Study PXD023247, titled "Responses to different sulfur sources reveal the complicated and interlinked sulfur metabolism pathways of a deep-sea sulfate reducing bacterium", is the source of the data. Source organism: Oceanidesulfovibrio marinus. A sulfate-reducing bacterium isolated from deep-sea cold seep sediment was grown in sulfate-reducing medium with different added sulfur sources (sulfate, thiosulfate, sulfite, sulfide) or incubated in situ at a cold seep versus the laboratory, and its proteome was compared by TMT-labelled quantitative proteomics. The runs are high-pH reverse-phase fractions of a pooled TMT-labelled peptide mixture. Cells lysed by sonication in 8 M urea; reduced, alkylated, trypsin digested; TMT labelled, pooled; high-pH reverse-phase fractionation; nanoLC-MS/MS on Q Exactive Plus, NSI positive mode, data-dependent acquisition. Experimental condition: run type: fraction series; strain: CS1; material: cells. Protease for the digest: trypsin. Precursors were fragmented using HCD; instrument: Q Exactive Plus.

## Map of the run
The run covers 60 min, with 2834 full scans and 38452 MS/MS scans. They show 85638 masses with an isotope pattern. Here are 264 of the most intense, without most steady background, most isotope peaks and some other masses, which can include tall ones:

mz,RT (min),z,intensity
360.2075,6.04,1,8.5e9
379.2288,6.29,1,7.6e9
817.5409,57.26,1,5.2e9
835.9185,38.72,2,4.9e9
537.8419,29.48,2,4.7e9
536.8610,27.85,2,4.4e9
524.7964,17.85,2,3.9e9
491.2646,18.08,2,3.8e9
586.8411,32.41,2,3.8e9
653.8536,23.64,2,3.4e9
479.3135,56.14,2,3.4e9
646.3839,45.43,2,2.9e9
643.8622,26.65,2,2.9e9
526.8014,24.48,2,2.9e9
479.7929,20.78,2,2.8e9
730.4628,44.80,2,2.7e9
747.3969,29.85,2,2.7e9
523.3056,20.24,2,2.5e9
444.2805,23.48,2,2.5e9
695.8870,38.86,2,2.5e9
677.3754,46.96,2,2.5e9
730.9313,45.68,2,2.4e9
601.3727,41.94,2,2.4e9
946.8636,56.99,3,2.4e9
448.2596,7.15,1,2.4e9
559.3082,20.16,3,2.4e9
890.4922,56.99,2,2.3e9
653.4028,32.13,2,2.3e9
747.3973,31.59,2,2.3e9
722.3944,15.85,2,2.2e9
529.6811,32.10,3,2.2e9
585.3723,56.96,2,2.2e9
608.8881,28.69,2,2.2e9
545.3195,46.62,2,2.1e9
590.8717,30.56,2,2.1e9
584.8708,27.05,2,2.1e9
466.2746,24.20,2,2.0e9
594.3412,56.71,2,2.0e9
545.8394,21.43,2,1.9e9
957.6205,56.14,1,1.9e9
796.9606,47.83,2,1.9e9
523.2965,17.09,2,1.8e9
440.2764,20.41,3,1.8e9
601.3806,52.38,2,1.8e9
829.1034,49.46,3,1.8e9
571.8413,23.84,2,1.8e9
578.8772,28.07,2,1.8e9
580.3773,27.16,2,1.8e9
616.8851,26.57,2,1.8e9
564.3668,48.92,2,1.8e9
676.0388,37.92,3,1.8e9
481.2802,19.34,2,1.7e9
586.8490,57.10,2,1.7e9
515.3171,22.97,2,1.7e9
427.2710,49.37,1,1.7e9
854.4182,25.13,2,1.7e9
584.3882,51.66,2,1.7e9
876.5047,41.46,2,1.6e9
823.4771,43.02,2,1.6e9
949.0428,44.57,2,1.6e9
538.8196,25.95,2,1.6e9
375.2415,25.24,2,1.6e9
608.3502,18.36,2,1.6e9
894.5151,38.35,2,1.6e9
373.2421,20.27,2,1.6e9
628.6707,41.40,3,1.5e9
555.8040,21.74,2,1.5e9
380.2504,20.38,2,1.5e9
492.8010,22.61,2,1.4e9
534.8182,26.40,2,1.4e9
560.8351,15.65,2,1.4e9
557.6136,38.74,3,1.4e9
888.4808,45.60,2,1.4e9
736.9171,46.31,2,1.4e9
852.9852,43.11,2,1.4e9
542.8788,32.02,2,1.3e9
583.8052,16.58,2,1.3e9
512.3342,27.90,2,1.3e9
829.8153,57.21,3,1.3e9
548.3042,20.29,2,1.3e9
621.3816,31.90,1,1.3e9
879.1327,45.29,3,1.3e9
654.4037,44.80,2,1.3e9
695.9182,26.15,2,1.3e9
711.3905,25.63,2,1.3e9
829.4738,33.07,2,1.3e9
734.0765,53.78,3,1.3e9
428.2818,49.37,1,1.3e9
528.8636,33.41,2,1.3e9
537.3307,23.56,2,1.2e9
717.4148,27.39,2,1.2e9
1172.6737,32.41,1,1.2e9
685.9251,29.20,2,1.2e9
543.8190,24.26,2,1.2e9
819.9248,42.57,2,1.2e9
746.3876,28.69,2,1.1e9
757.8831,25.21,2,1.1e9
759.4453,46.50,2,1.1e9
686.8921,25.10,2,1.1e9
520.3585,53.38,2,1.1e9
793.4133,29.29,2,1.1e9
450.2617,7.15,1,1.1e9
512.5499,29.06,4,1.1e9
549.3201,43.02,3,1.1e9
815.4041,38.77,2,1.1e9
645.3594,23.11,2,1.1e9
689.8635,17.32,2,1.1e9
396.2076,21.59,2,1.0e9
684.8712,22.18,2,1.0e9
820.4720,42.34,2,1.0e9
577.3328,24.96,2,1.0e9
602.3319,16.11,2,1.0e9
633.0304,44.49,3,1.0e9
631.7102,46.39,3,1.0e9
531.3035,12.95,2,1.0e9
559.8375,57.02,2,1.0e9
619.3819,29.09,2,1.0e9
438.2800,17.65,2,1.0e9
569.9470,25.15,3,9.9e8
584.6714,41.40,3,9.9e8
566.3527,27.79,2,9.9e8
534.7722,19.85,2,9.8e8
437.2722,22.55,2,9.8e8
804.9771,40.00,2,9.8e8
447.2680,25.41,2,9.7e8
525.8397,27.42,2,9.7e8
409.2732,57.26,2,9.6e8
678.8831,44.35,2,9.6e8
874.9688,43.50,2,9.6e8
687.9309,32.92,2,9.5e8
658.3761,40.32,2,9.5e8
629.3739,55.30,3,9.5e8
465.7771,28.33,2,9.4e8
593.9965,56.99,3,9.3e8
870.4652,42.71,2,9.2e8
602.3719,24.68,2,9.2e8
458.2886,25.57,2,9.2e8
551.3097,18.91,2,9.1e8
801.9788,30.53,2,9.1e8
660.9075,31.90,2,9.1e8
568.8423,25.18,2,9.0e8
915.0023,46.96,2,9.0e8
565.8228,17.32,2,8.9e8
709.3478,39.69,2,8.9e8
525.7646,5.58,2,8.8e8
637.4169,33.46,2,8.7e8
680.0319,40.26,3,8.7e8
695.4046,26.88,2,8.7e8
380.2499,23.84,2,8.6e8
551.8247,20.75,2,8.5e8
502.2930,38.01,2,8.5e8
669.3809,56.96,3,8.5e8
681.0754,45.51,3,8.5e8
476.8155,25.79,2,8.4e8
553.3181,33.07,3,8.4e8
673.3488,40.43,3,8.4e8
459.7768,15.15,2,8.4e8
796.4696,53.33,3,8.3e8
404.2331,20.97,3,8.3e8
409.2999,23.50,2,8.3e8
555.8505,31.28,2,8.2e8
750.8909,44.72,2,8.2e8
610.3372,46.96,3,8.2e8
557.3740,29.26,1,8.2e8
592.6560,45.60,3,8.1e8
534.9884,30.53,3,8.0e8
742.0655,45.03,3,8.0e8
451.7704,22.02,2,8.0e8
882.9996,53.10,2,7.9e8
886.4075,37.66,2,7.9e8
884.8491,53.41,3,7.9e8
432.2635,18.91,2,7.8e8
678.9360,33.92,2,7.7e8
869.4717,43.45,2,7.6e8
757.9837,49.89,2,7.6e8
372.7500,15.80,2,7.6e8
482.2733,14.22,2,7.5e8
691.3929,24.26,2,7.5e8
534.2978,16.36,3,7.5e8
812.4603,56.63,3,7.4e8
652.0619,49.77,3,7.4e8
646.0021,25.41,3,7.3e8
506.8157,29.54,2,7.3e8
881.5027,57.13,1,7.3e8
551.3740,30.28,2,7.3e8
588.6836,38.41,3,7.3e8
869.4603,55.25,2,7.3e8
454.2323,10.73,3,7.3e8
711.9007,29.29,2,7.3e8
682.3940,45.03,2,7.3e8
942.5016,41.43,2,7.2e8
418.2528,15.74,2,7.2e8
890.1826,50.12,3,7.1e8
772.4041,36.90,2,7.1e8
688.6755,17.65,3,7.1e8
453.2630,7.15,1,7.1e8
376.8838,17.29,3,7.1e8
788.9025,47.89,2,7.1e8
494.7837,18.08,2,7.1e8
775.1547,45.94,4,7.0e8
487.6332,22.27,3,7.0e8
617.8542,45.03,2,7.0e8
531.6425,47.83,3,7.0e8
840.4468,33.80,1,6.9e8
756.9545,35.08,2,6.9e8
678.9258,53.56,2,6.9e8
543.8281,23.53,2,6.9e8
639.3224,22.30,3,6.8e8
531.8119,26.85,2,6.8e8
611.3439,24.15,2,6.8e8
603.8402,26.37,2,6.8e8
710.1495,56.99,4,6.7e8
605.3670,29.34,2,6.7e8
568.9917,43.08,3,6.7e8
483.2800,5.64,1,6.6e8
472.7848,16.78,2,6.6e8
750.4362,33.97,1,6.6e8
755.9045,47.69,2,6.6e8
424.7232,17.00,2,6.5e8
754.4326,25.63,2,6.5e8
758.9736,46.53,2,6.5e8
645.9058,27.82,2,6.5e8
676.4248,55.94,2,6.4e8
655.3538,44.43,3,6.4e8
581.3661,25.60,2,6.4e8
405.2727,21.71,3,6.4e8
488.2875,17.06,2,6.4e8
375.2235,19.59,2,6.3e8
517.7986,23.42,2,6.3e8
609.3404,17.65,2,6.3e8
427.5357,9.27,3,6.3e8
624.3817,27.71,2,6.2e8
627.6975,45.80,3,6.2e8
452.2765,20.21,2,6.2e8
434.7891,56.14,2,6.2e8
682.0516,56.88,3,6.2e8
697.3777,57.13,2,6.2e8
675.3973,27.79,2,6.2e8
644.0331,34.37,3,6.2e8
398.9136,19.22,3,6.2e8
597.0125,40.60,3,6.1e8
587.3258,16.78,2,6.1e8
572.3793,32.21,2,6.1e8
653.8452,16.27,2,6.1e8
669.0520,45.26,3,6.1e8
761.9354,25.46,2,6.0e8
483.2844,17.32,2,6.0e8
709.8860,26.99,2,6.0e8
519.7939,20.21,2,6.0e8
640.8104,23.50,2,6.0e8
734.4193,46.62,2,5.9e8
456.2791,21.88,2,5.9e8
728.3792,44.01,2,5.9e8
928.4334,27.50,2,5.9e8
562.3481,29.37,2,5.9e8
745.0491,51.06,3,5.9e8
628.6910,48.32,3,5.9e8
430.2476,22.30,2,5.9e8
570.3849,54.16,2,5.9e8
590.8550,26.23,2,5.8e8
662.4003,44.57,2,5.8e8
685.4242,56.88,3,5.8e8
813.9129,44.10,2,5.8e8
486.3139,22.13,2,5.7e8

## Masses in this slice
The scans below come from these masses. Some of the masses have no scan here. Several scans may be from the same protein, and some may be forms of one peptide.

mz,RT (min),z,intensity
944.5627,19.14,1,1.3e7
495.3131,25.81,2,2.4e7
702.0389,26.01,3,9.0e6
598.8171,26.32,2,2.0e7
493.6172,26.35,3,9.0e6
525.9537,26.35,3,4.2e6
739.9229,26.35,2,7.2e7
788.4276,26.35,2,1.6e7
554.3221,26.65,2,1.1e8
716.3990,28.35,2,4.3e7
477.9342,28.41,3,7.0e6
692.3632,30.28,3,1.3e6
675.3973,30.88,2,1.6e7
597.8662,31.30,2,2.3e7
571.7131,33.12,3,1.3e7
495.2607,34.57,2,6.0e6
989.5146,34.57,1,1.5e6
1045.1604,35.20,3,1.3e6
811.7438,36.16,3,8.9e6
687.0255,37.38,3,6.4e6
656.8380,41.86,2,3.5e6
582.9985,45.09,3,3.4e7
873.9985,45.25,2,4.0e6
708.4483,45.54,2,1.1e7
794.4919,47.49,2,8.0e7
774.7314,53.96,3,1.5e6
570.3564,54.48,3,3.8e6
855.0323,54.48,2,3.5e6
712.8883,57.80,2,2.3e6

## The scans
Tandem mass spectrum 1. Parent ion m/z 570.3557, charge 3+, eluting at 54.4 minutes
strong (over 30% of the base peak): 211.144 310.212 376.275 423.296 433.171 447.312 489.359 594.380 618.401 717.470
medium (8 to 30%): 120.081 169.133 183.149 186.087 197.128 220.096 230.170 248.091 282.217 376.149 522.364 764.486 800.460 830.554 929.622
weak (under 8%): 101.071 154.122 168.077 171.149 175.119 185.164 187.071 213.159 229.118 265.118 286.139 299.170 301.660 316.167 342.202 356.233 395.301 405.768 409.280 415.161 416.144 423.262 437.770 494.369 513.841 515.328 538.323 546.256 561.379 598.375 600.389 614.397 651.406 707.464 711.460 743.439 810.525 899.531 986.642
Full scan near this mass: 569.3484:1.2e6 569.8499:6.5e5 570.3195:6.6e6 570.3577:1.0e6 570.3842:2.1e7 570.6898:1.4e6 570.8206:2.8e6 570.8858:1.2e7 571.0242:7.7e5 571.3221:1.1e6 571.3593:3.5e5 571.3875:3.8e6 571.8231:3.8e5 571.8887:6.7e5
Explained peaks:
175.119 y1
515.328 y4
614.397 y5
743.439 y6
800.460 y7
899.531 y8
598.375 b4
711.460 b5
810.525 b6
101.071 imm. Q
230.170 cleaved tag
First choice: [TMT6plex]-APSLIVVGEVVQLR, high

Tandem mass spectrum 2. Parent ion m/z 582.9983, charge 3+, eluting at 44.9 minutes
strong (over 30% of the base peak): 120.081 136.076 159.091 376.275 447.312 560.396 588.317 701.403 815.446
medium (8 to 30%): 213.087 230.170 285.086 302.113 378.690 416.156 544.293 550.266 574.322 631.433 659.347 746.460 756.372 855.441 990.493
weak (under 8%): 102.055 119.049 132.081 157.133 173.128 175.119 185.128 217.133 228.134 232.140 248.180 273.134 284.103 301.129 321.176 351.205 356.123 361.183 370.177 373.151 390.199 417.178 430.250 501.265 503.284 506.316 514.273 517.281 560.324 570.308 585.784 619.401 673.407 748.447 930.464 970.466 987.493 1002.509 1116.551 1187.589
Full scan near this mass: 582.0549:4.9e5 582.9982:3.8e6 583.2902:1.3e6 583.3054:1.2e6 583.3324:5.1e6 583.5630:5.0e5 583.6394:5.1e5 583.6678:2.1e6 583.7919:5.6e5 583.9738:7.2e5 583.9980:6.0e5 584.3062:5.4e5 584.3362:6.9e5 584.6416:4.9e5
Explained peaks:
376.275 y1
447.312 y2
560.396 y3
631.433 y4
746.460 y5
430.250 b2
517.281 b3
588.317 b4
701.403 b5
815.446 b6
1116.551 b8
1187.589 b9
570.308 b4-H2O
560.324 a4
673.407 a5
157.133 int. AL-CO
185.128 int. AL
228.134 int. LN
273.134 int. NW-CO
301.129 int. NW
302.113 int. WD
373.151 int. WDA
416.156 int. NWD
102.055 imm. E
159.091 imm. W
230.170 cleaved tag
First choice: [TMT6plex]-AESALNWDALAK[TMT6plex], very high
Probably co-isolated: [TMT6plex]-C[Carbamidomethyl]LAPFGDVANLEGR/3 at m/z 583.31, with y1 175.119, y2 232.140, y3 361.183, b2 503.284, b3 574.322, y6 659.347, y9 930.464, b7 990.493

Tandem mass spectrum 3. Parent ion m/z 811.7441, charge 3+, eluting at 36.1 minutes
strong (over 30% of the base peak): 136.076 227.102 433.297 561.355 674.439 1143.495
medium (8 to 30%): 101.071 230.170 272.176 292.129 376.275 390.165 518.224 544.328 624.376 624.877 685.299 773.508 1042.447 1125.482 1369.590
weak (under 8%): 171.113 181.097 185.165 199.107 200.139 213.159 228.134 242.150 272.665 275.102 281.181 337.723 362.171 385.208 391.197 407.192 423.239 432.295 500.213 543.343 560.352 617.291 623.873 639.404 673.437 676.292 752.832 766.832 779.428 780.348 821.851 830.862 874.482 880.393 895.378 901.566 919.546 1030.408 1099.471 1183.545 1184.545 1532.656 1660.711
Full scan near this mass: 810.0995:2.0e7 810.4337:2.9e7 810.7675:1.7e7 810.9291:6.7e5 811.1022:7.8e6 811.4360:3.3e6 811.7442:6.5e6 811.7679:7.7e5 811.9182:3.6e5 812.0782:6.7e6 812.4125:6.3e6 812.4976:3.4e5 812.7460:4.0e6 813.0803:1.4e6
Explained peaks:
376.275 y1
433.297 y2
561.355 y3
281.181 y3 2+
674.439 y4
337.723 y4 2+
773.508 y5
901.566 y6
171.113 b2
385.208 b4
780.348 b7
895.378 b8
1042.447 b9
1143.495 b10
1369.590 b12
685.299 b12 2+
1532.656 b13
766.832 b13 2+
1660.711 b14
830.862 b14 2+
880.393 b15 2+
543.343 y3-H2O
544.328 y3-NH3
272.665 y3-NH3 2+
1125.482 b10-H2O
676.292 b12-H2O 2+
821.851 b14-H2O 2+
181.097 int. TP-H2O
185.165 int. VI-CO
199.107 int. TP
200.139 int. QV-CO
213.159 int. VI
227.102 int. PE
228.134 int. QV
242.150 int. IQ
292.129 int. YQ
390.165 int. PEY
391.197 int. YQV
518.224 int. PEYQ
617.291 int. PEYQV
101.071 imm. Q
136.076 imm. Y
230.170 cleaved tag
First choice: LGVDEEHDFTPEYQVIQGK[TMT6plex], very high

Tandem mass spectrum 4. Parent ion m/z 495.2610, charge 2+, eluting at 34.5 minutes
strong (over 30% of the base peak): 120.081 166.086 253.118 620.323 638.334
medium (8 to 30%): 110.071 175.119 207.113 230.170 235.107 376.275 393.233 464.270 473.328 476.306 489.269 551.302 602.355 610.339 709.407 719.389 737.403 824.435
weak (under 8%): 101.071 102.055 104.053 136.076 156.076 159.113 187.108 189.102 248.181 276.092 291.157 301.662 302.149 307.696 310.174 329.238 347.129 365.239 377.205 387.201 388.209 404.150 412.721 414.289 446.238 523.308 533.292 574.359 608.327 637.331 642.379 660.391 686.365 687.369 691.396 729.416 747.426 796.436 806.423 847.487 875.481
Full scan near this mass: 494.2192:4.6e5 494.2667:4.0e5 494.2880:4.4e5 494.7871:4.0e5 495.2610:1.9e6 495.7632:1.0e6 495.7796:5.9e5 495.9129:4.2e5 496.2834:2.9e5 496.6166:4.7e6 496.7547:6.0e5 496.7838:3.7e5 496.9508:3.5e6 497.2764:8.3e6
Explained peaks:
166.086 y1
253.118 y2
393.233 b1
464.270 b2
551.302 b3
638.334 b4
737.403 b5
824.435 b6
235.107 y2-H2O
533.292 b3-H2O
620.323 b4-H2O
719.389 b5-H2O
806.423 b6-H2O
365.239 a1
523.308 a3
610.339 a4
709.407 a5
796.436 a6
159.113 int. SV-CO
187.108 int. SV
120.081 imm. F
136.076 imm. Y
230.170 cleaved tag
First choice: [TMT6plex]-YASSVSF, very high

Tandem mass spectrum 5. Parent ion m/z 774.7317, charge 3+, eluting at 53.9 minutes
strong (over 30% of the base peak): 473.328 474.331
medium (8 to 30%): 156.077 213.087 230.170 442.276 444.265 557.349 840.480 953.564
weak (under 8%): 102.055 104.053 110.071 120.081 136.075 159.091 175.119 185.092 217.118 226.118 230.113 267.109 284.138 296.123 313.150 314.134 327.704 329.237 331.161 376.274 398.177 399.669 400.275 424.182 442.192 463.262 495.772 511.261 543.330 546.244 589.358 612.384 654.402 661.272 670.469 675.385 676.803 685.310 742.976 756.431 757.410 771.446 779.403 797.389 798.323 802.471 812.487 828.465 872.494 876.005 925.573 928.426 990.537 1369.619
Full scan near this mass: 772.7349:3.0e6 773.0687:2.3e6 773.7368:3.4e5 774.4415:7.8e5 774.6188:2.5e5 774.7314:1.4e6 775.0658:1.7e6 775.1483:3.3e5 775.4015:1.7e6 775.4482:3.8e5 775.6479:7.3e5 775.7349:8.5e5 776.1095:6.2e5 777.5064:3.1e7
Explained peaks:
156.077 y1
284.138 y2
398.177 y3
511.261 y4
797.389 y7
928.426 y8
1369.619 y12
685.310 y12 2+
329.237 b1
444.265 b2
557.349 b3
654.402 b4
840.480 b5
953.564 b6
267.109 y2-NH3
676.803 y12-NH3 2+
812.487 a5
925.573 a6
296.123 int. PDT-H2O
314.134 int. PDT
442.192 int. PDTQ
104.053 imm. M
110.071 imm. H
159.091 imm. W
230.170 cleaved tag
First choice: [TMT6plex]-VDLPWLPDTQMGTQINQH, very high

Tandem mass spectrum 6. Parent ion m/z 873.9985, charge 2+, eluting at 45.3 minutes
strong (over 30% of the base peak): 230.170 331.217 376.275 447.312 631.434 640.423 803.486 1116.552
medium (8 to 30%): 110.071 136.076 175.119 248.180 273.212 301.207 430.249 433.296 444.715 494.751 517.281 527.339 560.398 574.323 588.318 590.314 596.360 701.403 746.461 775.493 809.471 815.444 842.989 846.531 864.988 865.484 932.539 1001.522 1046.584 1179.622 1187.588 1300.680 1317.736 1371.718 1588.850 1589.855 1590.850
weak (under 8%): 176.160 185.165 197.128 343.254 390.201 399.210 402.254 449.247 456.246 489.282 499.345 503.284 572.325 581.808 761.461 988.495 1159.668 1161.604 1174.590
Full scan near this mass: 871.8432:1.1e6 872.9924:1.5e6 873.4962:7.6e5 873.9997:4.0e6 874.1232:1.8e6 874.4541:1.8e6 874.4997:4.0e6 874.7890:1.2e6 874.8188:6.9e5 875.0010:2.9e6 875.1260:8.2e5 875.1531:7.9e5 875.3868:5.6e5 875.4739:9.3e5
Same neutral mass as scan 2, in a different charge state and at about the same time. Recurring here: scan 2's b6, b8, b9, y1, y2, y3, y4 and y5.
Explained peaks:
376.275 y1
447.312 y2
560.398 y3
631.434 y4
746.461 y5
932.539 y6
1046.584 y7
1159.668 y8
1317.736 y10
301.207 b1
430.249 b2
517.281 b3
588.318 b4
701.403 b5
815.444 b6
1001.522 b7
1116.552 b8
1187.588 b9
1300.680 b10
1371.718 b11
273.212 a1
402.254 a2
489.282 a3
864.988 p-H2O 2+
865.484 p-NH3 2+
230.170 cleaved tag
First choice: [TMT6plex]-AESALNWDALAK[TMT6plex], very high

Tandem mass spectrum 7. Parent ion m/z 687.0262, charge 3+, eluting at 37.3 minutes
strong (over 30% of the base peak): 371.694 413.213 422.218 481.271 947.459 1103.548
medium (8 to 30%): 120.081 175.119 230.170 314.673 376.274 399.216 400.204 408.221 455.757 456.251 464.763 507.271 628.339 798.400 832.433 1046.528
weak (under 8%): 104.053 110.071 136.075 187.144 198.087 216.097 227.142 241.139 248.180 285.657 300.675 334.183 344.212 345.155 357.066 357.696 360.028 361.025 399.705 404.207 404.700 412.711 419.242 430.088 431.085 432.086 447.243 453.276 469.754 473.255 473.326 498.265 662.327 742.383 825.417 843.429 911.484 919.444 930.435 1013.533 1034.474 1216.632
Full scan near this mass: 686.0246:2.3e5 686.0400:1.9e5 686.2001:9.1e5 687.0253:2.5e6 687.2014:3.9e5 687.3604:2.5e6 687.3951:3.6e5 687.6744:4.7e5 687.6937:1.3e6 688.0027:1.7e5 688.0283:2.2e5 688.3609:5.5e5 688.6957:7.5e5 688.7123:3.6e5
Explained peaks:
175.119 y1
419.242 y3
662.327 y5
832.433 y7
947.459 y8
1046.528 y9
1103.548 y10
1216.632 y11
344.212 b1
481.271 b2
241.139 b2 2+
628.339 b3
314.673 b3 2+
742.383 b4
371.694 b4 2+
843.429 b5
422.218 b5 2+
1013.533 b7
507.271 b7 2+
930.435 y8-NH3
825.417 b5-H2O
413.213 b5-H2O 2+
469.754 b6-H2O 2+
498.265 b7-H2O 2+
453.276 a2
198.087 int. NT-H2O
216.097 int. NT
104.053 imm. M
110.071 imm. H
120.081 imm. F
230.170 cleaved tag
First choice: [TMT6plex]-NHFNTIGVN[Deamidated]GINEMIR, very high

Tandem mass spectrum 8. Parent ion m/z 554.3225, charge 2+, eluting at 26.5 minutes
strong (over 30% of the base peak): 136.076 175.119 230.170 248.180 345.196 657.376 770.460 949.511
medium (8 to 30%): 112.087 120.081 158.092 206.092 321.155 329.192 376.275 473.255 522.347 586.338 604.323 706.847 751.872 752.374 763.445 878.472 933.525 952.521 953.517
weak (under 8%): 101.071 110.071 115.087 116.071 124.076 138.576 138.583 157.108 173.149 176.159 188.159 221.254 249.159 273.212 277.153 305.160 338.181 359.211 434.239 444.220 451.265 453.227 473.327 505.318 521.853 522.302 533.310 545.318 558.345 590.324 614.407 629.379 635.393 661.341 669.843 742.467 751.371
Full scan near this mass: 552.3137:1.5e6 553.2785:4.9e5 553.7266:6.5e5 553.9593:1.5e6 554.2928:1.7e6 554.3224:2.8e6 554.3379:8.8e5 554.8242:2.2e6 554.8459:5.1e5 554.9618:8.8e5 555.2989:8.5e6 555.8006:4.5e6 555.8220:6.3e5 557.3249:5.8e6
Explained peaks:
175.119 y1
338.181 y2
451.265 y3
522.302 y4
635.393 y5
763.445 y6
345.196 b1
473.255 b2
586.338 b3
657.376 b4
770.460 b5
933.525 b6
157.108 y1-H2O
158.092 y1-NH3
321.155 y2-NH3
434.239 y3-NH3
558.345 a3
629.379 a4
742.467 a5
545.318 p-H2O 2+
249.159 int. LY-CO
277.153 int. LY
101.071 imm. Q
112.087 imm. R-NH3
136.076 imm. Y
230.170 cleaved tag
First choice: [TMT6plex]-DQLALYR, very high

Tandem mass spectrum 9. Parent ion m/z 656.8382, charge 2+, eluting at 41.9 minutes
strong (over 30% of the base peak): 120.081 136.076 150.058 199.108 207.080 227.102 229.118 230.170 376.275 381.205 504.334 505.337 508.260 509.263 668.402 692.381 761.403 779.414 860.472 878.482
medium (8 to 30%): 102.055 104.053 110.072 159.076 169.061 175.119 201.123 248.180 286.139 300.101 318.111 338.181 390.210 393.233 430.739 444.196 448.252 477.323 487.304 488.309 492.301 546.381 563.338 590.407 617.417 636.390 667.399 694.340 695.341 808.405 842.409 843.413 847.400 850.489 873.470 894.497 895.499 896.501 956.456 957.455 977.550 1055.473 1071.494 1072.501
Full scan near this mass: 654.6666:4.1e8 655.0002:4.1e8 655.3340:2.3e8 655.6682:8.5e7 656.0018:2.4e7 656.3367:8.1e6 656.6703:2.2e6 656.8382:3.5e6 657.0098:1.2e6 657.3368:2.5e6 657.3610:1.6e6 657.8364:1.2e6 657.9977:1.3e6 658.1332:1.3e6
Explained peaks:
150.058 y1
207.080 y2
393.233 b1
492.301 b2
563.338 b3
692.381 b4
779.414 b5
878.482 b6
977.550 b7
318.111 y3-H2O
761.403 b5-H2O
860.472 b6-H2O
850.489 a6
286.139 int. VEG
102.055 imm. E
104.053 imm. M
136.076 imm. Y
230.170 cleaved tag
First choice: [TMT6plex]-YVAESVVEGM, very high

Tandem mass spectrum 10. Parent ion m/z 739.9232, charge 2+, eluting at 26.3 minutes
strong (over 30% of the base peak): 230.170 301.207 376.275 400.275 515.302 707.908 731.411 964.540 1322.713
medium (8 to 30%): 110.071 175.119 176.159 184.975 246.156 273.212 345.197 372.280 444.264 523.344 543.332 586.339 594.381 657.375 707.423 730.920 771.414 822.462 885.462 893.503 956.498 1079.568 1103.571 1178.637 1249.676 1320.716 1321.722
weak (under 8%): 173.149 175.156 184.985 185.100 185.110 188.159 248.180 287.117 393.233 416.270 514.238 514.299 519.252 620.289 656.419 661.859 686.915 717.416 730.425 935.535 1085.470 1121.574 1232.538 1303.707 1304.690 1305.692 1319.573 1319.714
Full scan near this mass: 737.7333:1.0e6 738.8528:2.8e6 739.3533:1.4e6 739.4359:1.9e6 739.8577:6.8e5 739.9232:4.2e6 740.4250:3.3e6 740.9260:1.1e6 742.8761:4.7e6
Explained peaks:
376.275 y1
523.344 y2
594.381 y3
822.462 y5
893.503 y6
964.540 y7
1079.568 y8
1178.637 y9
301.207 b1
400.275 b2
515.302 b3
586.339 b4
657.375 b5
771.414 b6
885.462 b7
956.498 b8
1103.571 b9
273.212 a1
372.280 a2
730.920 p-H2O 2+
731.411 p-NH3 2+
230.170 cleaved tag
First choice: [TMT6plex]-AVDAANNAFK[TMT6plex], very high

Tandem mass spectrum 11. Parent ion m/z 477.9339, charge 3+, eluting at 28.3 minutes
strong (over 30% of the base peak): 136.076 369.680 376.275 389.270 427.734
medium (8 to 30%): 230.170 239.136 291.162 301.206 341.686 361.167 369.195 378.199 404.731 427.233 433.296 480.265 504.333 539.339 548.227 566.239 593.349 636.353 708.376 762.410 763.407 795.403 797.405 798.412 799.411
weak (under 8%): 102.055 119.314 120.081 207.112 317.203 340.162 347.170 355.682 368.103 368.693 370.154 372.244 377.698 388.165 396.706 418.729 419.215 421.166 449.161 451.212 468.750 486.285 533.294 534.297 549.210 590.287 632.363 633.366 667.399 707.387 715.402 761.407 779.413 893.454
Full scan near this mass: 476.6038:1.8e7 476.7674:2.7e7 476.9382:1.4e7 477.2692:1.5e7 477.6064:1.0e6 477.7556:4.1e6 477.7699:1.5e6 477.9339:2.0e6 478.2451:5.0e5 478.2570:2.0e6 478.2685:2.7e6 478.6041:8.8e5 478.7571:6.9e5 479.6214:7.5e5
Explained peaks:
376.275 y1
539.339 y2
317.203 b1
480.265 b2
593.349 b3
708.376 b4
779.413 b5
893.454 b6
636.353 y3-NH3
707.387 y4-NH3
761.407 b5-H2O
136.076 imm. Y
230.170 cleaved tag
First choice: [TMT6plex]-SYLDANYK[TMT6plex], very high

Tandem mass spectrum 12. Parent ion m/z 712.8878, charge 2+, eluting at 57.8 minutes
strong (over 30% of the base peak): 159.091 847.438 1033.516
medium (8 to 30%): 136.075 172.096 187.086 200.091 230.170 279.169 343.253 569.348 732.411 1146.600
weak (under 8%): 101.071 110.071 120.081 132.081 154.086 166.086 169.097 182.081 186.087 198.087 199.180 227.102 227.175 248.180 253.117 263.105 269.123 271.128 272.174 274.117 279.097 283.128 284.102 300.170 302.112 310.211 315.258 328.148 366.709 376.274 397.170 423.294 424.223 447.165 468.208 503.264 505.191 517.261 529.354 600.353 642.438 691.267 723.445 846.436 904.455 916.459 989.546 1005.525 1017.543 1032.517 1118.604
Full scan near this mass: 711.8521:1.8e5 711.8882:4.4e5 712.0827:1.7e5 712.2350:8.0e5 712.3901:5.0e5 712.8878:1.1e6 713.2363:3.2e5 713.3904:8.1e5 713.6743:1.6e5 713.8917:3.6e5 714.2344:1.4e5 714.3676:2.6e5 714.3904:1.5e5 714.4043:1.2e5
Explained peaks:
166.086 y1
279.169 y2
343.253 b1
569.348 b3
732.411 b4
847.438 b5
1033.516 b6
1146.600 b7
315.258 a1
1005.525 a6
1118.604 a7
199.180 int. LI-CO
227.102 int. PE
227.175 int. LI
272.174 int. WL-CO
274.117 int. DW-CO
279.097 int. YD
300.170 int. WL
302.112 int. DW
505.191 int. PEYD
691.267 int. PEYDW
120.081 imm. F
136.075 imm. Y
159.091 imm. W
230.170 cleaved tag
First choice: [TMT6plex]-LPEYDWLIF, very high

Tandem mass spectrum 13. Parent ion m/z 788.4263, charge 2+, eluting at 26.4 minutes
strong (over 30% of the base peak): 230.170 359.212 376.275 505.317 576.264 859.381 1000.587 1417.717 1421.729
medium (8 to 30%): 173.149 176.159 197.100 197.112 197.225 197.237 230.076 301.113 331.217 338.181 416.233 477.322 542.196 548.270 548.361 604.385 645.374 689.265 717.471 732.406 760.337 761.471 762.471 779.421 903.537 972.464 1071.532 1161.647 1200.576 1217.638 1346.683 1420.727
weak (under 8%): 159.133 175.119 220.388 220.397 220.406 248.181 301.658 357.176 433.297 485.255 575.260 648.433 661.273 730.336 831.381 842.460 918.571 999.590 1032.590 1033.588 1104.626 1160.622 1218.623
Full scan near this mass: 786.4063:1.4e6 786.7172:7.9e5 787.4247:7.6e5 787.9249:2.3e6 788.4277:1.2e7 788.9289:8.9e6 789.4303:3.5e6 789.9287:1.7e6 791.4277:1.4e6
Explained peaks:
376.275 y1
505.317 y2
604.385 y3
717.471 y4
903.537 y6
1000.587 y7
1160.622 y8
1217.638 y9
359.212 b1
416.233 b2
576.264 b3
730.336 b5
859.381 b6
972.464 b7
1071.532 b8
1200.576 b9
331.217 a1
548.270 a3
831.381 a6
779.421 p-H2O 2+
230.170 cleaved tag
First choice: [TMT6plex]-EGC[Carbamidomethyl]PGELVEK[TMT6plex], very high

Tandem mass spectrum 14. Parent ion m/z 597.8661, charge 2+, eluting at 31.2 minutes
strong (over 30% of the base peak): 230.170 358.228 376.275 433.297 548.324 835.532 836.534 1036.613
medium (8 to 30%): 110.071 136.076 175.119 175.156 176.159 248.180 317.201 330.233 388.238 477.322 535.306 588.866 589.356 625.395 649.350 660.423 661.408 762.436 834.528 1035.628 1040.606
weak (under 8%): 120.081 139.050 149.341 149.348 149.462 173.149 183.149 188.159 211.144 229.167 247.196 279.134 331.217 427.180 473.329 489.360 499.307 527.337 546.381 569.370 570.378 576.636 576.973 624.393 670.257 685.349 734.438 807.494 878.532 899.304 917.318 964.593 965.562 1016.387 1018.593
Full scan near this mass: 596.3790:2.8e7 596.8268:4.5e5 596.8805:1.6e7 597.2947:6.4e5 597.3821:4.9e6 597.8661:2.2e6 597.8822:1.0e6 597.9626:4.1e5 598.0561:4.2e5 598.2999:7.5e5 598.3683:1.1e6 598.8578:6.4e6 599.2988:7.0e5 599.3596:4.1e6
Explained peaks:
376.275 y1
433.297 y2
546.381 y3
660.423 y4
807.494 y5
878.532 y6
317.201 b1
388.238 b2
535.306 b3
649.350 b4
762.436 b5
734.438 a5
589.356 p-NH3 2+
120.081 imm. F
230.170 cleaved tag
First choice: [TMT6plex]-SAFNIGK[TMT6plex], very high

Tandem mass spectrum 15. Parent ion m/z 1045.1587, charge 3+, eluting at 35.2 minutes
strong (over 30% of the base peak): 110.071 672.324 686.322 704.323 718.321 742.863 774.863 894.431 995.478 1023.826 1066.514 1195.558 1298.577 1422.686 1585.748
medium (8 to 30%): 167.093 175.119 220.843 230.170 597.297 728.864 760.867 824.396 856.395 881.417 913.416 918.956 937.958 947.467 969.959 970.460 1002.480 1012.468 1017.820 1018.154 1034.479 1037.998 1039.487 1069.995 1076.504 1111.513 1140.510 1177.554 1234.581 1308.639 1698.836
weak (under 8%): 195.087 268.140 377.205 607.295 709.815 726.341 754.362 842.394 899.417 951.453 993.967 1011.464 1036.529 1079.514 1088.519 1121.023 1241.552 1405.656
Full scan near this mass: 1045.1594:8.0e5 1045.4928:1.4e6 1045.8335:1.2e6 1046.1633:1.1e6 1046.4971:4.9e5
Explained peaks:
175.119 y1
597.297 y5
726.341 y6
894.431 y8
995.478 y9
1066.514 y10
1195.558 y11
1308.639 y12
1422.686 y13
1585.748 y14
1698.836 y15
377.205 b1
607.295 b3
754.362 b4
1011.464 b6
1140.510 b7
1241.552 b8
1298.577 b9
718.321 b10 2+
774.863 b11 2+
856.395 b12 2+
913.416 b13 2+
969.959 b14 2+
1034.479 b15 2+
1069.995 b16 2+
1177.554 y11-H2O
1405.656 y13-NH3
937.958 y17-H2O 2+
947.467 b6-CH4SO
1076.504 b7-CH4SO
1234.581 b9-CH4SO
709.815 b10-NH3 2+
1111.513 b17-H2O 2+
1023.826 p-CH4SO 3+
1039.487 p-NH3 3+
167.093 int. GH-CO
195.087 int. GH
110.071 imm. H
230.170 cleaved tag
970.460 b14 2+ 13C
1012.468 b6 13C
First choice: [TMT6plex]-M[Oxidation]TEFQEETGHLYNLEATPAEGTTYR, very high

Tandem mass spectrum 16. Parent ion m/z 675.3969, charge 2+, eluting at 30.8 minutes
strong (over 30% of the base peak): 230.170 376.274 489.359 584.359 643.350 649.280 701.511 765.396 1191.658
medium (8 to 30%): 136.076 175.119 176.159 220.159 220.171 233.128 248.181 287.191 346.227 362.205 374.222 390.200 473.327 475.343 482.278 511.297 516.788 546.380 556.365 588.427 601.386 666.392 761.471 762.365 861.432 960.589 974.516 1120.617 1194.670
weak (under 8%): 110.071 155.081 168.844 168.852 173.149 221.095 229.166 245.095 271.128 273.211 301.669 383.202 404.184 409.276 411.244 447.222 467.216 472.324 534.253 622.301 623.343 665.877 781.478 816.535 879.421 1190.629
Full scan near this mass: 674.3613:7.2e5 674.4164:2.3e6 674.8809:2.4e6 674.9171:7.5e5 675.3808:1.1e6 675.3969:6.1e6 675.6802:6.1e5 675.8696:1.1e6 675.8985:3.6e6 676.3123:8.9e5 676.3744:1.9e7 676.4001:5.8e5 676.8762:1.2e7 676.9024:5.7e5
Explained peaks:
376.274 y1
489.359 y2
588.427 y3
701.511 y4
816.535 y5
960.589 y7
390.200 b1
447.222 b2
534.253 b3
649.280 b4
762.365 b5
861.432 b6
974.516 b7
362.205 a1
666.392 p-H2O 2+
230.170 cleaved tag
First choice: [TMT6plex]-C[Carbamidomethyl]GSDLVIK[TMT6plex], very high

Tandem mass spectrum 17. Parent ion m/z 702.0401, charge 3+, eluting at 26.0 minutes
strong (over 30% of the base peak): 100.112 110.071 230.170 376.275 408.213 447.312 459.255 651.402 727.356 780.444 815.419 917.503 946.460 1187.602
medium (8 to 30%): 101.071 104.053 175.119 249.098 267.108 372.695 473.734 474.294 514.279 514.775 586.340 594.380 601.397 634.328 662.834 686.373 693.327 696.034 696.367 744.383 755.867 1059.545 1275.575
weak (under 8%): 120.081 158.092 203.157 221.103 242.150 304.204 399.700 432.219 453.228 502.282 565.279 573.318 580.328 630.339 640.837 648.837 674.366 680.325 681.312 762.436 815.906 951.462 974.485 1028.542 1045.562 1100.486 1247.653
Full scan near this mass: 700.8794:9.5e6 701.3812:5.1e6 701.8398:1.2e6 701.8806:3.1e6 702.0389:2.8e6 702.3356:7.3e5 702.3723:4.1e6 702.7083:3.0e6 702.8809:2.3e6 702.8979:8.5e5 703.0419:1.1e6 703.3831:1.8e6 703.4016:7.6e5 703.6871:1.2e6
Explained peaks:
376.275 y1
447.312 y2
594.380 y3
651.402 y4
780.444 y5
917.503 y6
459.255 y6 2+
1045.562 y7
502.282 b3
573.318 b4
630.339 b5
744.383 b6
815.419 b7
946.460 b8
1059.545 b9
1187.602 b10
662.834 b11 2+
727.356 b12 2+
755.867 b13 2+
762.436 y5-H2O
1028.542 y7-NH3
514.279 y7-H2O 2+
514.775 y7-NH3 2+
696.034 p-H2O 3+
696.367 p-NH3 3+
242.150 int. LQ
249.098 int. HE-H2O
267.108 int. HE
101.071 imm. Q
104.053 imm. M
110.071 imm. H
120.081 imm. F
230.170 cleaved tag
First choice: [TMT6plex]-GSQAGNAMLQHEGFAK[TMT6plex], very high

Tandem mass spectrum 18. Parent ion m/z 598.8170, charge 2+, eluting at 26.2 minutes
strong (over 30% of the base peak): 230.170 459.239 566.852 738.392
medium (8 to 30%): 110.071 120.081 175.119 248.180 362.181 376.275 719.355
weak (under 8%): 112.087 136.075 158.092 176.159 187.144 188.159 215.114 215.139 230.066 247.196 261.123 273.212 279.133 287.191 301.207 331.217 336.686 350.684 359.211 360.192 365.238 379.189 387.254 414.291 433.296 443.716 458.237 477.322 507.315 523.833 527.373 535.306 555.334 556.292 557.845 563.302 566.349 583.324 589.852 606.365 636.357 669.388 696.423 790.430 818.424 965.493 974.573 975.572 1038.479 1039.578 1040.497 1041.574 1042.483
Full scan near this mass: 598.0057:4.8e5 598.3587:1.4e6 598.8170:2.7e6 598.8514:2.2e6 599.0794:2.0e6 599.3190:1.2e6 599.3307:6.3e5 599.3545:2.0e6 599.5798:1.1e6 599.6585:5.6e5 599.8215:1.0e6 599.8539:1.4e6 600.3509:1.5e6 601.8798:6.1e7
Explained peaks:
175.119 y1
738.392 y6
287.191 b1
459.239 b3
556.292 b4
719.355 b5
818.424 b6
965.493 b7
158.092 y1-NH3
215.114 y2-NH3
362.181 y3-NH3
790.430 a6
261.123 int. PY
360.192 int. PYV
112.087 imm. R-NH3
120.081 imm. F
136.075 imm. Y
230.170 cleaved tag
First choice: [TMT6plex]-GGDPYVFGR, very high

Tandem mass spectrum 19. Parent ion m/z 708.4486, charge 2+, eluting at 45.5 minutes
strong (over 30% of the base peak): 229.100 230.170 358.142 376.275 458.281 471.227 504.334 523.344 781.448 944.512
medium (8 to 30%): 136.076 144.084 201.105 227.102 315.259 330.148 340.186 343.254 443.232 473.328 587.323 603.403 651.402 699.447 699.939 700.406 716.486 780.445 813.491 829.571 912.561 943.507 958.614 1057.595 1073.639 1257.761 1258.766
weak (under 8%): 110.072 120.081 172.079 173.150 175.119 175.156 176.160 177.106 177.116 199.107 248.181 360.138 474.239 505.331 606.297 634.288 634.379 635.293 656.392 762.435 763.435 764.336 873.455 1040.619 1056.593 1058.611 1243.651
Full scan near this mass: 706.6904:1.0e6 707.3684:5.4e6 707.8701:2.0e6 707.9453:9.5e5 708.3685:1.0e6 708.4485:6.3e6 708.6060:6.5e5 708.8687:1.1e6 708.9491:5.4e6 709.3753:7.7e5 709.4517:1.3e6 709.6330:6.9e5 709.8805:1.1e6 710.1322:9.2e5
Explained peaks:
376.275 y1
504.334 y2
603.403 y3
716.486 y4
829.571 y5
958.614 y6
1073.639 y7
343.254 b1
458.281 b2
587.323 b3
700.406 b4
813.491 b5
912.561 b6
1040.619 b7
315.259 a1
699.447 p-H2O 2+
699.939 p-NH3 2+
230.170 cleaved tag
First choice: [TMT6plex]-IN[Deamidated]ELLVQK[TMT6plex], very high

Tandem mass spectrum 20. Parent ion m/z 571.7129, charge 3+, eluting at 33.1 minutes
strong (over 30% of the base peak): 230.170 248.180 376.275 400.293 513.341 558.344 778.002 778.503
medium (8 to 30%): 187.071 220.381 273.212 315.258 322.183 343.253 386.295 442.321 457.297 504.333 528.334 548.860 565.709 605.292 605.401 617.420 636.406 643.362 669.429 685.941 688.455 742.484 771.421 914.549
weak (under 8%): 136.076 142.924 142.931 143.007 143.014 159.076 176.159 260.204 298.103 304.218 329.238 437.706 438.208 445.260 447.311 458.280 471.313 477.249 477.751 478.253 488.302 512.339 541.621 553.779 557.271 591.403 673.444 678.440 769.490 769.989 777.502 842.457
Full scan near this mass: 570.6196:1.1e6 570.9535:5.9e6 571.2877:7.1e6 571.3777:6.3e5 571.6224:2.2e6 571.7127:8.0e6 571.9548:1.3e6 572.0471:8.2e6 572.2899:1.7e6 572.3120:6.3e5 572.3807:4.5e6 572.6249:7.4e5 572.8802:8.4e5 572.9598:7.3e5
Explained peaks:
376.275 y1
504.333 y2
617.420 y3
688.455 y4
914.549 y6
636.406 y7 2+
685.941 y8 2+
343.253 b1
442.321 b2
400.293 b3 2+
513.341 b5 2+
548.860 b6 2+
605.401 b7 2+
669.429 b8 2+
315.258 a1
565.709 p-H2O 3+
230.170 cleaved tag
First choice: [TMT6plex]-LVK[TMT6plex]PEALQK[TMT6plex], very high

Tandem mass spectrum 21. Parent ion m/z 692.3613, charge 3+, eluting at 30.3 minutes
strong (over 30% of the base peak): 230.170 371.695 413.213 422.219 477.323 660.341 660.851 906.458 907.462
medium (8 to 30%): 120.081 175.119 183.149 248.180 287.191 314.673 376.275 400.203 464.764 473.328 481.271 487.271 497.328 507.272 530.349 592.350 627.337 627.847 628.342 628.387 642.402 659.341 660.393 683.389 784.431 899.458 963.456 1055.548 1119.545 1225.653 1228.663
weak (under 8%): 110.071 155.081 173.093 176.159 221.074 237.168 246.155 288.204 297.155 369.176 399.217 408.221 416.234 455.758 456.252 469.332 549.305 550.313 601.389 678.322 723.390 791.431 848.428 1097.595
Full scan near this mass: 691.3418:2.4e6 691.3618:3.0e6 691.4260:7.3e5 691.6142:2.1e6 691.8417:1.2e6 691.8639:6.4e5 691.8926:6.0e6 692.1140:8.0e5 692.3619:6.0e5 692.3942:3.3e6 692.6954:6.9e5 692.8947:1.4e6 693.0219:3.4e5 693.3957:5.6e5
Compared with scan 7, this peptide measures about 16.01 Da heavier. Recurring here: scan 7's b2, b3, b3 2+, b4 2+, b5 2+, b7 2+ and y1. Shifted by that mass: scan 7's y5 to 678.322, y7 to 848.428, y8 to 963.456, y10 to 1119.545.
Explained peaks:
175.119 y1
288.204 y2
678.322 y5
848.428 y7
963.456 y8
1119.545 y10
481.271 b2
628.342 b3
314.673 b3 2+
371.695 b4 2+
422.219 b5 2+
507.272 b7 2+
784.431 y7-CH4SO
899.458 y8-CH4SO
1055.548 y10-CH4SO
413.213 b5-H2O 2+
110.071 imm. H
120.081 imm. F
230.170 cleaved tag
First choice: [TMT6plex]-NHFNTIGVN[Deamidated]GINEM[Oxidation]IR, high

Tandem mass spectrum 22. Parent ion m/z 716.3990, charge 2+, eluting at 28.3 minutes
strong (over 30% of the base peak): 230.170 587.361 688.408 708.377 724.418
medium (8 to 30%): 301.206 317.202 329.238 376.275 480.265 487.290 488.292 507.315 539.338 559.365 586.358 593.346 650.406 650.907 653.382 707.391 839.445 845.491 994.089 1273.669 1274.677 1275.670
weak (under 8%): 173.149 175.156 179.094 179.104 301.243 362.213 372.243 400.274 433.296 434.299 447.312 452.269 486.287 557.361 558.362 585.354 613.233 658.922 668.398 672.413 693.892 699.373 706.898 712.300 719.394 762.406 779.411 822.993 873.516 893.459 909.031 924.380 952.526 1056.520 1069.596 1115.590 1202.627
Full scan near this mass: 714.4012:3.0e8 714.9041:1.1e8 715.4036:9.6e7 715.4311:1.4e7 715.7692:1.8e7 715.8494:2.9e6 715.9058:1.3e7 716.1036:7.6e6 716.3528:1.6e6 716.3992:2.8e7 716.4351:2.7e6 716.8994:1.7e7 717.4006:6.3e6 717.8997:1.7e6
Same neutral mass as scan 11, in a different charge state and at about the same time. The peaks in common include scan 11's b1, b2, b3, b4, b5, b6, y1 and y2.
Explained peaks:
376.275 y1
539.338 y2
653.382 y3
724.418 y4
839.445 y5
952.526 y6
1115.590 y7
317.202 b1
480.265 b2
593.346 b3
708.377 b4
779.411 b5
893.459 b6
1056.520 b7
452.269 a2
707.391 p-H2O 2+
230.170 cleaved tag
First choice: [TMT6plex]-SYLDANYK[TMT6plex], very high

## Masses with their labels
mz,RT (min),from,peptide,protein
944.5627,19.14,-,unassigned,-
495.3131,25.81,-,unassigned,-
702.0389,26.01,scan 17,[TMT6plex]-GSQAGNAMLQHEGFAK[TMT6plex],Aldehyde dehydrogenase (A0ABX6NFZ2)
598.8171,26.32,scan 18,[TMT6plex]-GGDPYVFGR,cobA
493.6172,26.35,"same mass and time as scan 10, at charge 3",[TMT6plex]-AVDAANNAFK[TMT6plex],Aldehyde dehydrogenase (A0ABX6NFZ2)
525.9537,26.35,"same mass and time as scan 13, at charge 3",[TMT6plex]-EGC[Carbamidomethyl]PGELVEK[TMT6plex],topA
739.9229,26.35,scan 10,[TMT6plex]-AVDAANNAFK[TMT6plex],Aldehyde dehydrogenase (A0ABX6NFZ2)
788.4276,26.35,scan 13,[TMT6plex]-EGC[Carbamidomethyl]PGELVEK[TMT6plex],topA
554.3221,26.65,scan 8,[TMT6plex]-DQLALYR,topA
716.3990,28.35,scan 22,[TMT6plex]-SYLDANYK[TMT6plex],Aldehyde dehydrogenase (A0ABX6NFZ2)
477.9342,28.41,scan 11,[TMT6plex]-SYLDANYK[TMT6plex],Aldehyde dehydrogenase (A0ABX6NFZ2)
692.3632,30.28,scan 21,[TMT6plex]-NHFNTIGVN[Deamidated]GINEM[Oxidation]IR,Ribonucleoside triphosphate reductase (A0ABX6NGK4)
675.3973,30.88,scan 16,[TMT6plex]-C[Carbamidomethyl]GSDLVIK[TMT6plex],topA
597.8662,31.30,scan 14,[TMT6plex]-SAFNIGK[TMT6plex],Ribonucleoside triphosphate reductase (A0ABX6NGK4)
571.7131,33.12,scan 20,[TMT6plex]-LVK[TMT6plex]PEALQK[TMT6plex],cobA
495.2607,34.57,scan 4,[TMT6plex]-YASSVSF,cobA
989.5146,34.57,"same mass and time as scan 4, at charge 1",[TMT6plex]-YASSVSF,cobA
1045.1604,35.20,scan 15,[TMT6plex]-M[Oxidation]TEFQEETGHLYNLEATPAEGTTYR,Ribonucleoside triphosphate reductase (A0ABX6NGK4)
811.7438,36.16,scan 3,LGVDEEHDFTPEYQVIQGK[TMT6plex],topA
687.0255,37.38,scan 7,[TMT6plex]-NHFNTIGVN[Deamidated]GINEMIR,Ribonucleoside triphosphate reductase (A0ABX6NGK4)
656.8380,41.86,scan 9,[TMT6plex]-YVAESVVEGM,cobA
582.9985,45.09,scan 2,[TMT6plex]-AESALNWDALAK[TMT6plex],cobA
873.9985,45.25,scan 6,[TMT6plex]-AESALNWDALAK[TMT6plex],cobA
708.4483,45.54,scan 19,[TMT6plex]-IN[Deamidated]ELLVQK[TMT6plex],cobA
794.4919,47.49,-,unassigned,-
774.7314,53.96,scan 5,[TMT6plex]-VDLPWLPDTQMGTQINQH,Aldehyde dehydrogenase (A0ABX6NFZ2)
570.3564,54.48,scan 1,[TMT6plex]-APSLIVVGEVVQLR,cobA
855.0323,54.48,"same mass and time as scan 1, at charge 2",[TMT6plex]-APSLIVVGEVVQLR,cobA
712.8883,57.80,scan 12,[TMT6plex]-LPEYDWLIF,cobA

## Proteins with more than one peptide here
- Scans 1, 2, 4, 6, 9, 12, 18, 19 and 20: 8 peptides of uroporphyrinogen-III C-methyltransferase (cobA, A0ABX6NLR4). These scans cover residues 67-74, 86-94, 134-140, 150-161, 225-238, 301-309, 362-371 and 448-456 of its 505 residues.
- Scans 3, 8, 13 and 16: 4 peptides of DNA topoisomerase 1 (topA, A0ABX6NIU0). These scans cover residues 42-60, 372-378, 638-645 and 677-686 of its 757 residues.
- Scans 5, 10, 11, 17 and 22: 4 peptides of Aldehyde dehydrogenase (E8L03_11520, A0ABX6NFZ2). These scans cover residues 3-10, 51-60, 210-225 and 315-332 of its 491 residues.
- Scans 7, 14, 15 and 21: 3 peptides of Ribonucleoside triphosphate reductase (E8L03_12815, A0ABX6NGK4). These scans cover residues 500-515, 544-568 and 703-709 of its 730 residues.